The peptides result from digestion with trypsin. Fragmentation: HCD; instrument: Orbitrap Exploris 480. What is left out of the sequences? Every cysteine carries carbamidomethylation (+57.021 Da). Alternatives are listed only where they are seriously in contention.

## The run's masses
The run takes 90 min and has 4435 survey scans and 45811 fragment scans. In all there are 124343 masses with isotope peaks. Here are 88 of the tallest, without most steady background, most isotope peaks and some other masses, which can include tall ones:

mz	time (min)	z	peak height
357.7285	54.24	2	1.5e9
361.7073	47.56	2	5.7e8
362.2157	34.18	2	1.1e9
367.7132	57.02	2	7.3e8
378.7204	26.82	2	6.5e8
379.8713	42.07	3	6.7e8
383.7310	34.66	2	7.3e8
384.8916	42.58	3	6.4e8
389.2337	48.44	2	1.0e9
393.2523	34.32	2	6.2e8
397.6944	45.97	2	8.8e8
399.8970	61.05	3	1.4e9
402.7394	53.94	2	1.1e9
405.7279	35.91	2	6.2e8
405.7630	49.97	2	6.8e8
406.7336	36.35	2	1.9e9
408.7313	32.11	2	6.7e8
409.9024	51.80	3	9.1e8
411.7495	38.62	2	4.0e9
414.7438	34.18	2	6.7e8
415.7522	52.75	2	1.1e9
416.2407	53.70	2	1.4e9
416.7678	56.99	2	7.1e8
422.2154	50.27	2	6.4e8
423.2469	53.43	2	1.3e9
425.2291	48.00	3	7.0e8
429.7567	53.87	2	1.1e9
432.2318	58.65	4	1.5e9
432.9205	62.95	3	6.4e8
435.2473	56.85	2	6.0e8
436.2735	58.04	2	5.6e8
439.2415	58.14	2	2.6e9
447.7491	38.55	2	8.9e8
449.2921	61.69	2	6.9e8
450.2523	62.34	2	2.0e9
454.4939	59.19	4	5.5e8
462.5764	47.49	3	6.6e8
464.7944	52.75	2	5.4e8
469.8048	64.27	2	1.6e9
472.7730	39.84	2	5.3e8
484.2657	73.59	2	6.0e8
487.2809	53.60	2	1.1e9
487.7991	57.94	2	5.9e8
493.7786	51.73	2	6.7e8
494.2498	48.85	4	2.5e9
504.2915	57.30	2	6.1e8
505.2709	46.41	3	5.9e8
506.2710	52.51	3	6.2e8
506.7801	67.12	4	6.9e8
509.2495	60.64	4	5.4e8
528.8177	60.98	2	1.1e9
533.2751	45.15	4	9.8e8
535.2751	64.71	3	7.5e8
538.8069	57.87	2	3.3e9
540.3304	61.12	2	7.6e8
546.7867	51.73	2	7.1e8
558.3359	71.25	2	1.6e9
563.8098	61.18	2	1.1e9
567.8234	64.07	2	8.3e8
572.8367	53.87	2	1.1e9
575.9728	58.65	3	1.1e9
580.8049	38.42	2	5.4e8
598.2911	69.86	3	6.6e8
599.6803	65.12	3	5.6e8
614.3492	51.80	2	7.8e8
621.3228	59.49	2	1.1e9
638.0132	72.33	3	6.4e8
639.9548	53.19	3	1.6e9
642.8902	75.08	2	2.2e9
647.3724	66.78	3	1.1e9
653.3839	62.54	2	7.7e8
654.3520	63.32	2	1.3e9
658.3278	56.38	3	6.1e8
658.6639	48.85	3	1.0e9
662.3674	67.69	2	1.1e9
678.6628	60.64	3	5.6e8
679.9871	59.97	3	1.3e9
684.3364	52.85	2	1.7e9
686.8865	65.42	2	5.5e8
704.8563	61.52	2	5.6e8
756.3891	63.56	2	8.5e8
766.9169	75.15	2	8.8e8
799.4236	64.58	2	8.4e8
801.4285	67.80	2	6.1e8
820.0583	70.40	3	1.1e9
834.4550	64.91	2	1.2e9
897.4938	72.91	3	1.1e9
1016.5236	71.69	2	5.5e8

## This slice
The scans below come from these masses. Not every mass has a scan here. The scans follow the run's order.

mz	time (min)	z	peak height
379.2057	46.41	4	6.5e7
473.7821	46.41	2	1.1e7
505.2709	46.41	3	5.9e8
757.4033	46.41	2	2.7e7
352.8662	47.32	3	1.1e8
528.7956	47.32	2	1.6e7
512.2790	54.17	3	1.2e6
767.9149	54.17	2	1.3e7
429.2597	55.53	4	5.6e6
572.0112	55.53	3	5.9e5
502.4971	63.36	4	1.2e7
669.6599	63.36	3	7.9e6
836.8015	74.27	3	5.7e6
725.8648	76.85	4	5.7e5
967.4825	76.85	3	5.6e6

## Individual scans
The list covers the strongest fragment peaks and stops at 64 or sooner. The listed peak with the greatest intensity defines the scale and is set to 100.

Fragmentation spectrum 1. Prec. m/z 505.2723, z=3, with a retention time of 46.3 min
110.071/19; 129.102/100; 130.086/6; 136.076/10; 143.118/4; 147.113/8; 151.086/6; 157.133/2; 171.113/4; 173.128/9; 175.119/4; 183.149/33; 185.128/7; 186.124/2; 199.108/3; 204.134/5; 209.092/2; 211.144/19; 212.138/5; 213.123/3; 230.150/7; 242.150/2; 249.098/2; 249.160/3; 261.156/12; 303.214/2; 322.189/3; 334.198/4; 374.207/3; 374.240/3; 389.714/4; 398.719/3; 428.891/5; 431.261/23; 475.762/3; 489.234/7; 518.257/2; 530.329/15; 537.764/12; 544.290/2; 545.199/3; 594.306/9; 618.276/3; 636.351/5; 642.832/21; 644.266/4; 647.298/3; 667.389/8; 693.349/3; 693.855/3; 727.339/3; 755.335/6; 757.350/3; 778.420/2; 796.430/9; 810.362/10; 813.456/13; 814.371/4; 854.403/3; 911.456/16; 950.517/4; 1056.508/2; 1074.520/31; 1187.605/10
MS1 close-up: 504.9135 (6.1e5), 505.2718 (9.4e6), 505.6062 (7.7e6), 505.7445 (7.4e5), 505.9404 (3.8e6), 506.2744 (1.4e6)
Ion assignments: immonium H at 110.07; y1-18 at 129.10; y1-17 at 130.09; immonium Y at 136.08; internal-GL-28 at 143.12; y1 at 147.11; internal-GL at 171.11; internal-PL-28 at 183.15; y2-18 at 186.12; internal-TP at 199.11; y2 at 204.13; internal-PL at 211.14; b2-18 at 212.14; b2-17 at 213.12; b2 at 230.15; y3 at 261.16; y7^2 at 334.20; internal-PLY at 374.21; y4 at 374.24; y8-18^2 at 389.71; y8^2 at 398.72; y12^3 at 428.89; y5 at 431.26; internal-PLYD at 489.23; y6 at 530.33; y10^2 at 537.76; internal-YDEH at 545.20; y11^2 at 594.31; internal-PLYDE at 618.28; y12^2 at 642.83; y7 at 667.39; y13^2 at 693.35; y13^2 13C at 693.86; internal-PLYDEH at 755.34; y8-18 at 778.42; y8 at 796.43; y9 at 911.46; y10-18 at 1056.51; y10 at 1074.52; y11 at 1187.61
Leading candidate: KTPLYDEHVGLGGK
Confidence: 0.99
Runners-up: nothing close

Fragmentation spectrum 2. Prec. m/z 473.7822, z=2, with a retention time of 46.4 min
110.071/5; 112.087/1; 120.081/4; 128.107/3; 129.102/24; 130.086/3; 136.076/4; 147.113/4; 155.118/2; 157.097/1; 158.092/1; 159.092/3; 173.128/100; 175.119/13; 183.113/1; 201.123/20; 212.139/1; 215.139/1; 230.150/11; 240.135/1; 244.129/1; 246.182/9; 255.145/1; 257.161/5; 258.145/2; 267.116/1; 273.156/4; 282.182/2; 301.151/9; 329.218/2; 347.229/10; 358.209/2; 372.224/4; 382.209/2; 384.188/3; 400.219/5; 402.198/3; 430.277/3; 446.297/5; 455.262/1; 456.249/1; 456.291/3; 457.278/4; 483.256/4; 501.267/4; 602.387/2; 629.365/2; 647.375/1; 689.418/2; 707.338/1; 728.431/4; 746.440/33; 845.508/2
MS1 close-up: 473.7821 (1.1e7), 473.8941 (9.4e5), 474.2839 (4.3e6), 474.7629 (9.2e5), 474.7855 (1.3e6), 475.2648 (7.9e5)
Ion assignments: internal-VG-28 at 129.10; internal-VG at 157.10; a2 at 173.13; b2-18 at 183.11; b2 at 201.12; a3 at 230.15; b3-18 at 240.14; internal-VGS at 244.13; y2 at 246.18; b3 at 258.15; internal-VGSG at 301.15; y3-18 at 329.22; y3 at 347.23; b5-18 at 384.19; b5 at 402.20; y4 at 446.30; b6-18 at 483.26; b6 at 501.27; y6 at 602.39; y7 at 689.42; y8-18 at 728.43; y8 at 746.44; y9 at 845.51
Leading candidate: TVGSGVVTKV
Confidence: 0.99
Runners-up: nothing close

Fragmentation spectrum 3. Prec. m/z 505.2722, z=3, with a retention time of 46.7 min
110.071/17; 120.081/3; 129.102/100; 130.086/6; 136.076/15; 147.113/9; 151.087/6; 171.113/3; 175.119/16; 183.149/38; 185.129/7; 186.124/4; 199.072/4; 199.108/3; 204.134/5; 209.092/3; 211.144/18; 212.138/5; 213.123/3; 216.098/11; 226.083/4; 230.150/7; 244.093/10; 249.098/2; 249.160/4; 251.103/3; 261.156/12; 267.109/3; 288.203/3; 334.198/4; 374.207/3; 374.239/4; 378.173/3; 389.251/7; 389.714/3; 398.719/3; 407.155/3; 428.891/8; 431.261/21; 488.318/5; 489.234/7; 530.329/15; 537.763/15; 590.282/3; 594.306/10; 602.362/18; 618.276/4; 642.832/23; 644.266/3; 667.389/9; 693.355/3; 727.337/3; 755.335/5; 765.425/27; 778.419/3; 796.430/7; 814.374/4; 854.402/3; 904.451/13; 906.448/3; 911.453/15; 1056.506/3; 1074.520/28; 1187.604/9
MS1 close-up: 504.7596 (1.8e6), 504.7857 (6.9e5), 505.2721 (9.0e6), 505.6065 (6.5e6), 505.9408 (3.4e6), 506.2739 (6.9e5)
The same precursor as scan 1 and at about the same time. Recurring here: scan 1's y9, y10, y10^2, y11, y11^2, y12^2, y12^3 and y13^2.
Ion assignments: immonium H at 110.07; y1-18 at 129.10; y1-17 at 130.09; immonium Y at 136.08; y1 at 147.11; internal-GL at 171.11; internal-PL-28 at 183.15; y2-18 at 186.12; internal-TP at 199.11; y2 at 204.13; internal-PL at 211.14; b2-18 at 212.14; b2-17 at 213.12; b2 at 230.15; internal-EH-18 at 249.10; y3 at 261.16; internal-EH at 267.11; y7^2 at 334.20; internal-PLY at 374.21; y4 at 374.24; y8-18^2 at 389.71; y8^2 at 398.72; y12^3 at 428.89; y5 at 431.26; internal-PLYD at 489.23; y6 at 530.33; y10^2 at 537.76; y11^2 at 594.31; internal-PLYDE at 618.28; y12^2 at 642.83; y7 at 667.39; y13^2 at 693.36; internal-PLYDEH at 755.34; y8-18 at 778.42; y8 at 796.43; y9 at 911.45; y10-18 at 1056.51; y10 at 1074.52; y11 at 1187.60
Leading candidate: KTPLYDEHVGLGGK
Confidence: 0.99
Runners-up: nothing close

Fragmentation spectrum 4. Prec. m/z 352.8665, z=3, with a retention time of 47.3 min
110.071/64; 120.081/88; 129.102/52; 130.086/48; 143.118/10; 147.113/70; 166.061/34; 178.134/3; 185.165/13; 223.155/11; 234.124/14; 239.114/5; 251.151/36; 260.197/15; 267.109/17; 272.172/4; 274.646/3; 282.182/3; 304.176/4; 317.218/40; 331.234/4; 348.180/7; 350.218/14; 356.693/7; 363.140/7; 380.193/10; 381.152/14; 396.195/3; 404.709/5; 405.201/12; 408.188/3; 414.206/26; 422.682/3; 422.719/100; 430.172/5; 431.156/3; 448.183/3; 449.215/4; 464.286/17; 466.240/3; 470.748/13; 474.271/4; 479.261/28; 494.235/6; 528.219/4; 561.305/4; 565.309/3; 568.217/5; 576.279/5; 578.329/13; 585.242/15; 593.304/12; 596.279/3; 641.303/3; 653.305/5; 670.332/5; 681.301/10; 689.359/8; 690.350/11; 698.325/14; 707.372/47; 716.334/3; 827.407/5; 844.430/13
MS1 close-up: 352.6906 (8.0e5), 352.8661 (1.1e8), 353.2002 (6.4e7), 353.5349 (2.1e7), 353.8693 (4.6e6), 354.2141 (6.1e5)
Ion assignments: immonium H at 110.07; immonium F at 120.08; y1-18 at 129.10; y1-17 at 130.09; y1 at 147.11; a2 at 185.17; internal-IH-28 at 223.16; internal-HE-28 at 239.11; internal-IH at 251.15; y2 at 260.20; internal-HE at 267.11; y3 at 317.22; b3 at 350.22; internal-HEN-18 at 363.14; internal-IHE at 380.19; internal-HEN at 381.15; y7-17^2 at 414.21; y7^2 at 422.72; internal-ENFG at 448.18; y4 at 464.29; y8-17^2 at 470.75; b4 at 479.26; internal-IHEN at 494.24; internal-HENF at 528.22; y5-17 at 561.31; a5 at 565.31; b5-17 at 576.28; y5 at 578.33; b5 at 593.30; y6-18 at 689.36; y6-17 at 690.35; y6 at 707.37; y7-17 at 827.41; y7 at 844.43
Leading candidate: VIHENFGLK
Confidence: 0.99
Runners-up: nothing close

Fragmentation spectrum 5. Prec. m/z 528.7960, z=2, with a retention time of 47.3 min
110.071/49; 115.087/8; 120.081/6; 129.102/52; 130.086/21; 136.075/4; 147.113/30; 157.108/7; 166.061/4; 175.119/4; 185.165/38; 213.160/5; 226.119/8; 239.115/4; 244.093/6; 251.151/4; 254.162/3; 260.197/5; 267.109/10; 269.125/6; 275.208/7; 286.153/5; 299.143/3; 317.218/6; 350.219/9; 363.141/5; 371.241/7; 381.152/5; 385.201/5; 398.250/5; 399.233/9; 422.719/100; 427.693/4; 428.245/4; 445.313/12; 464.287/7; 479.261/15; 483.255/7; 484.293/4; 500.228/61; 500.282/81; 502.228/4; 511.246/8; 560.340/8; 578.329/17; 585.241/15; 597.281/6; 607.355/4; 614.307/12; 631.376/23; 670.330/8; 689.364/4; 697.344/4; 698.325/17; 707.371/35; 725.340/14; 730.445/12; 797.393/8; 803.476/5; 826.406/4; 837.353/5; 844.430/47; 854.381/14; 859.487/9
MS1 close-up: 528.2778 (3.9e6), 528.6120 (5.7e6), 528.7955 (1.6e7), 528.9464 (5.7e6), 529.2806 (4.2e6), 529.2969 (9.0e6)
The same neutral mass as scan 4, in a different charge state and at about the same time. Shared peaks include scan 4's y1, y2, y3, y4, y5, y6, y7 and y7^2.
Ion assignments: immonium H at 110.07; immonium F at 120.08; y1-18 at 129.10; y1-17 at 130.09; y1 at 147.11; a2 at 185.17; b2 at 213.16; internal-HE-28 at 239.12; internal-EN at 244.09; internal-IH at 251.15; y2 at 260.20; internal-HE at 267.11; y3 at 317.22; b3 at 350.22; internal-HEN-18 at 363.14; internal-HEN at 381.15; y7^2 at 422.72; y4 at 464.29; b4 at 479.26; y5 at 578.33; y6-18 at 689.36; y6 at 707.37; b7 at 797.39; y7 at 844.43
Leading candidate: VIHENFGLK
Confidence: 0.99
Runners-up: nothing close
Likely co-fragmented peptide: RPMDPQEVADGLKK (3+), giving b2 at 254.16; y2 at 275.21; b3 at 385.20; y4 at 445.31; b4 at 500.23; y5 at 560.34; b5 at 597.28; y6 at 631.38; b6 at 725.34; y7 at 730.45; b7 at 854.38; y8 at 859.49

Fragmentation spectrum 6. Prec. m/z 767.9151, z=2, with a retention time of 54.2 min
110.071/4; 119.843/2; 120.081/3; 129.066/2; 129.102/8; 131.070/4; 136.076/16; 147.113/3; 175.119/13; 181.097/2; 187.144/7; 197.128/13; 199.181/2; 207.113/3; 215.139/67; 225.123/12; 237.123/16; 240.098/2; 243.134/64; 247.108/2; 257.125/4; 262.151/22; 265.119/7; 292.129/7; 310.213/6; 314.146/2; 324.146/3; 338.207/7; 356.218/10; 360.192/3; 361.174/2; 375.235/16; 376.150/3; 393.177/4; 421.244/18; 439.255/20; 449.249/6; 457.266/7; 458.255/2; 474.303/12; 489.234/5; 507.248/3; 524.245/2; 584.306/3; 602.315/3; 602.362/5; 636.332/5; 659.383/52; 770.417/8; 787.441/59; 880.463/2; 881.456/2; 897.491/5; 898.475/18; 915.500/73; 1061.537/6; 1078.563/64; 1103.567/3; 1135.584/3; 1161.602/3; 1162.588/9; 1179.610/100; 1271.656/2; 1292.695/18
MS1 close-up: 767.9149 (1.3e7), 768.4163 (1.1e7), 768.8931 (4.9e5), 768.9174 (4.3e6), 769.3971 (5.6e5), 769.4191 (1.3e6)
Ion assignments: immonium Y at 136.08; y1 at 175.12; a2 at 215.14; b2-18 at 225.12; internal-TY-28 at 237.12; b2 at 243.13; internal-TY-18 at 247.11; internal-QQ at 257.13; y2 at 262.15; internal-TY at 265.12; internal-YQ at 292.13; internal-QQG at 314.15; b3-18 at 338.21; b3 at 356.22; y3 at 375.24; internal-TYQ at 393.18; b4-18 at 439.26; y8-18^2 at 449.25; b4 at 457.27; y8^2 at 458.26; y4 at 474.30; b5-18 at 602.32; y5 at 602.36; y6 at 659.38; y7-17 at 770.42; y7 at 787.44; y8-18 at 897.49; y8-17 at 898.48; y8 at 915.50; y9 at 1078.56; y10-18 at 1161.60; y10-17 at 1162.59; y10 at 1179.61; y11 at 1292.70
Leading candidate: ELITYQQGQVISR
Confidence: 0.99
Runners-up: nothing close

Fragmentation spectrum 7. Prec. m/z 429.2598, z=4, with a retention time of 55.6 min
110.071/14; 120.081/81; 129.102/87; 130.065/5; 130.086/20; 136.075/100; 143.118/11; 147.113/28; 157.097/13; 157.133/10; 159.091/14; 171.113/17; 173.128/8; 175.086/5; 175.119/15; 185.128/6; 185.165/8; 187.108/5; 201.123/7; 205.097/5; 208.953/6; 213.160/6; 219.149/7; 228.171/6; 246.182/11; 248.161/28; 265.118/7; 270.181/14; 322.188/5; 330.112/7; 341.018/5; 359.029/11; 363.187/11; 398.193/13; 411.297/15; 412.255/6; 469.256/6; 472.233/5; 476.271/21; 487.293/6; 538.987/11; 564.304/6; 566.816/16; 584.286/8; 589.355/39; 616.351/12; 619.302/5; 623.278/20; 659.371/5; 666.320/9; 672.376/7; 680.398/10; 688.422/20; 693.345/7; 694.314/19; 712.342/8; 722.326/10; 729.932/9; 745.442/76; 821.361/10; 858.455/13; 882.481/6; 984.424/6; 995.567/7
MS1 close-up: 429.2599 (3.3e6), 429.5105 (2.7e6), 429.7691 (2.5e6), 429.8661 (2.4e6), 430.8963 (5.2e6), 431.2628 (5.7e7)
Ion assignments: immonium H at 110.07; immonium F at 120.08; a2 at 129.10; y1-17 at 130.09; y1 at 147.11; b2 at 157.10; a3 at 228.17; y2 at 248.16; y14^3 at 538.99; y9^2 at 566.82; y10^2 at 616.35; y11^2 at 680.40; y12^2 at 729.93; y7 at 882.48; y8 at 995.57
Leading candidate: VGVVKVHLFRPFSTK
Confidence: 0.99
Runners-up: nothing close

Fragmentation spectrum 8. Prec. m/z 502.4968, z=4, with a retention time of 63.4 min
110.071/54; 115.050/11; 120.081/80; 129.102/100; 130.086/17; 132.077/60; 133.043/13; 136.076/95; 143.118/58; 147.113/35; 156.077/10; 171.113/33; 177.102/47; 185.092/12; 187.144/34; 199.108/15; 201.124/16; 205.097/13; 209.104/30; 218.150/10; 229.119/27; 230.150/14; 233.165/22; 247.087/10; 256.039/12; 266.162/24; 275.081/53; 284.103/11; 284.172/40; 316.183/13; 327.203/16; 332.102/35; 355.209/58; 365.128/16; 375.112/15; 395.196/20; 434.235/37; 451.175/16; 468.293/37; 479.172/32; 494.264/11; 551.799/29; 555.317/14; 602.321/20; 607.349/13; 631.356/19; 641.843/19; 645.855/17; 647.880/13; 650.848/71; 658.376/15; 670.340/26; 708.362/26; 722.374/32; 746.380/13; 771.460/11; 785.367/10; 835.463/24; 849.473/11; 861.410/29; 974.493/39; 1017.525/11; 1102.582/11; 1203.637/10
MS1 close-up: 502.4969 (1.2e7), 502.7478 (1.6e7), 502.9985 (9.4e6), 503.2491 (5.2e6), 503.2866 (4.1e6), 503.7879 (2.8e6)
Ion assignments: immonium H at 110.07; immonium F at 120.08; y1-18 at 129.10; y1-17 at 130.09; immonium C(cam) at 133.04; immonium Y at 136.08; y1 at 147.11; internal-PT-28 at 171.11; internal-GF-28 at 177.10; internal-PT at 199.11; internal-ID-28 at 201.12; internal-GF at 205.10; internal-AH at 209.10; internal-ID at 229.12; internal-TK at 230.15; a2 at 247.09; y2-18 at 266.16; b2 at 275.08; y2 at 284.17; y5^2 at 316.18; internal-PTK at 327.20; b3 at 332.10; y3 at 355.21; internal-CGF at 365.13; y11^3 at 434.24; a4 at 451.18; y4 at 468.29; b4 at 479.17; y9^2 at 551.80; internal-PTKLD at 555.32; y10^2 at 602.32; y5 at 631.36; y11-18^2 at 641.84; y11^2 at 650.85; internal-PTKLDD at 670.34; y12^2 at 708.36; y6 at 746.38; y7 at 861.41; y8 at 974.49; y9 at 1102.58; y10 at 1203.64
Leading candidate: NCGFIDPTKLDDYLAHK
Confidence: 0.99
Runners-up: nothing close

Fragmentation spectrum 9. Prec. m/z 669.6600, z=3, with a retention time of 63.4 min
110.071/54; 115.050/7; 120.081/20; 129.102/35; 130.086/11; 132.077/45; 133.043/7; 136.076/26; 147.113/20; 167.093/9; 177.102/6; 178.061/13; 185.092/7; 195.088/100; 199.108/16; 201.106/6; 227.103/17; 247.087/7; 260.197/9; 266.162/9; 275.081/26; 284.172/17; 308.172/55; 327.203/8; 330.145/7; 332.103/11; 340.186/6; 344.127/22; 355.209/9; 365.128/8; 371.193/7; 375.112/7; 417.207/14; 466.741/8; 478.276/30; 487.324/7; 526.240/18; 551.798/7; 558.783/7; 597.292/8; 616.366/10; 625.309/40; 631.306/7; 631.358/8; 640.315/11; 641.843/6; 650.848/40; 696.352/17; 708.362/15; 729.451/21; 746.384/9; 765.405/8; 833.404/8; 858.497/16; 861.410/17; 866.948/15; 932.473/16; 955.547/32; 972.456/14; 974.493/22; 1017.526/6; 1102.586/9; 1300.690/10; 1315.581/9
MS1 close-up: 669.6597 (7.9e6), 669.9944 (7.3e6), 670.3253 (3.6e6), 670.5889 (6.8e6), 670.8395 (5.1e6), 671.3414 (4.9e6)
Same neutral mass as scan 8, at another charge and at about the same time. The peaks in common include scan 8's y5, y6, y7, y8, y9, y9^2, y11^2 and y12^2.
Ion assignments: immonium H at 110.07; immonium F at 120.08; y1-18 at 129.10; y1-17 at 130.09; immonium C(cam) at 133.04; immonium Y at 136.08; y1 at 147.11; a2 at 247.09; y2-18 at 266.16; b2 at 275.08; y2 at 284.17; internal-PTK at 327.20; b3 at 332.10; y3 at 355.21; internal-CGF at 365.13; y9^2 at 551.80; y5 at 631.36; y11-18^2 at 641.84; y11^2 at 650.85; y12^2 at 708.36; y6 at 746.38; y7 at 861.41; y15^2 at 866.95; y8 at 974.49; y9 at 1102.59; y11 at 1300.69
Leading candidate: NCGFIDPTKLDDYLAHK
Confidence: 0.99
Runners-up: nothing close
Likely co-fragmented peptide: GHIPGAYHVPSYPMDTPELEQVLK (4+), giving b2 at 195.09; y2 at 260.20; b3 at 308.17; y4 at 487.32; y5 at 616.37; y6 at 729.45; b8 at 833.40; y7 at 858.50; b9 at 932.47; y8 at 955.55

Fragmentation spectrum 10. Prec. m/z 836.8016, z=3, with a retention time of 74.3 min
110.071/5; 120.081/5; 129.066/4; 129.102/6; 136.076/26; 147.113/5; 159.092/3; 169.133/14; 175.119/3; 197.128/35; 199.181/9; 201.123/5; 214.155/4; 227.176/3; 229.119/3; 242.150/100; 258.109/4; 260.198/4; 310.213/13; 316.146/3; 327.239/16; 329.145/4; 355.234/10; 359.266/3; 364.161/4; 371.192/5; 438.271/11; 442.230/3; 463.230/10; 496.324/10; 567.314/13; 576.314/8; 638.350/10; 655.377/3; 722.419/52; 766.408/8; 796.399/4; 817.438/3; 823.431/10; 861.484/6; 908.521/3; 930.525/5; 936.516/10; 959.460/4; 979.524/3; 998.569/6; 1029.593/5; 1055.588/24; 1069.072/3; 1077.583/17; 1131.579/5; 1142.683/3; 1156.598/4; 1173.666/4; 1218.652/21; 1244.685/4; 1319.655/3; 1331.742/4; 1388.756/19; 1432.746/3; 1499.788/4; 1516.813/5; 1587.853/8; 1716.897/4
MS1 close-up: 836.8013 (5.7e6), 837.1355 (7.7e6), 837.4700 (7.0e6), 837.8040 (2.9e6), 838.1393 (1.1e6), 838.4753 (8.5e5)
Ion assignments: immonium H at 110.07; b2 at 129.07; y1-18 at 129.10; immonium Y at 136.08; y1 at 147.11; internal-PV-28 at 169.13; internal-PV at 197.13; internal-LI-28 at 199.18; a3 at 214.16; internal-LI at 227.18; b3 at 242.15; internal-QE at 258.11; y2 at 260.20; internal-IPV at 310.21; a4 at 327.24; internal-QEA at 329.15; b4 at 355.23; y3 at 359.27; internal-PEH at 364.16; internal-LQE at 371.19; internal-PVLQ at 438.27; internal-LQEA at 442.23; internal-PEHV at 463.23; y4 at 496.32; internal-PVLQE at 567.31; internal-PEHVI at 576.31; internal-PVLQEA at 638.35; y6 at 722.42; y17^2 at 979.52; y8 at 998.57; y9 at 1055.59; y19-17^2 at 1069.07; y19^2 at 1077.58; y10 at 1218.65; y11 at 1331.74; y12 at 1388.76; y13-17 at 1499.79; y13 at 1516.81; y14 at 1587.85; y15 at 1716.90
Leading candidate: GALIPVLQEAQGLYGYLPEHVIK
Confidence: 0.99
Runners-up: nothing close
Likely co-fragmented peptide: EETGLLVITEVVDVR (2+), giving y1 at 175.12; y7 at 817.44; y8 at 930.53; y9 at 1029.59; y10 at 1142.68

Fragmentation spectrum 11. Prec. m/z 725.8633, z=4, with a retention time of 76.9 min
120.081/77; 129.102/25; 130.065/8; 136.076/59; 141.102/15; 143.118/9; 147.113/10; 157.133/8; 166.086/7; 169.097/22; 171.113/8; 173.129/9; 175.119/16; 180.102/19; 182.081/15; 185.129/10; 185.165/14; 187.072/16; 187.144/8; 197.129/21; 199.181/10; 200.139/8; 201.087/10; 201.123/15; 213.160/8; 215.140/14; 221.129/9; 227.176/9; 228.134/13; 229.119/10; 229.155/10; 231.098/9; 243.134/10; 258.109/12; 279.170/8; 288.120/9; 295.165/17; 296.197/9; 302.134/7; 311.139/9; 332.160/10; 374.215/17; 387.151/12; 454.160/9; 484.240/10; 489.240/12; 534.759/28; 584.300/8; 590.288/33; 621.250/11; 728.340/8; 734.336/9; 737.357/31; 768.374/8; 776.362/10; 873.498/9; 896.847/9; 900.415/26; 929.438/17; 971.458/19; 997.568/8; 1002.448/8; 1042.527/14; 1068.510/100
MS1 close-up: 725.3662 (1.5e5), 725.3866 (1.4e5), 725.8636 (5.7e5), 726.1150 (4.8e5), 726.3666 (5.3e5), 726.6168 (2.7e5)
Ion assignments: immonium F at 120.08; immonium Y at 136.08; internal-PA-28 at 141.10; internal-LG-28 at 143.12; internal-PA at 169.10; internal-LG at 171.11; internal-TV-28 at 173.13; y1 at 175.12; internal-VI-28 at 185.17; b2 at 187.07; internal-IT-28 at 187.14; internal-VP at 197.13; internal-AE at 201.09; internal-TV at 201.12; internal-VI at 213.16; internal-IT at 215.14; internal-TE at 231.10; b3 at 258.11; internal-TDA at 288.12; internal-TEA at 302.13; internal-YF at 311.14; internal-PAY at 332.16; y3 at 374.22; b4 at 387.15; y4 at 489.24; y9^2 at 534.76; y5 at 590.29; b6 at 621.25; b7 at 734.34; y6 at 737.36; y7 at 900.42; y8 at 971.46; b10-18 at 1002.45; y9 at 1068.51
Leading candidate: ADAEAYLGQTVTEAVITVPAYFTDAQR
Confidence: 0.99
Runners-up: nothing close

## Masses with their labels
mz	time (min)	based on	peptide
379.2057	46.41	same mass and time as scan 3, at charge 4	KTPLYDEHVGLGGK
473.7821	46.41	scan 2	TVGSGVVTKV
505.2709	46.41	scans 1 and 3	KTPLYDEHVGLGGK
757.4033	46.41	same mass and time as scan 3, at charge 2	KTPLYDEHVGLGGK
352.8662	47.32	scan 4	VIHENFGLK
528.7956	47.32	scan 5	VIHENFGLK
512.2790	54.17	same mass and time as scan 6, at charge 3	ELITYQQGQVISR
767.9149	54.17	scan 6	ELITYQQGQVISR
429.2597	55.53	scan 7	VGVVKVHLFRPFSTK
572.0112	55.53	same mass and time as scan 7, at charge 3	VGVVKVHLFRPFSTK
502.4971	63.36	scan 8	NCGFIDPTKLDDYLAHK
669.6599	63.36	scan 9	NCGFIDPTKLDDYLAHK
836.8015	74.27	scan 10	GALIPVLQEAQGLYGYLPEHVIK
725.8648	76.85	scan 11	ADAEAYLGQTVTEAVITVPAYFTDAQR
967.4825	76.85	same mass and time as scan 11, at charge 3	ADAEAYLGQTVTEAVITVPAYFTDAQR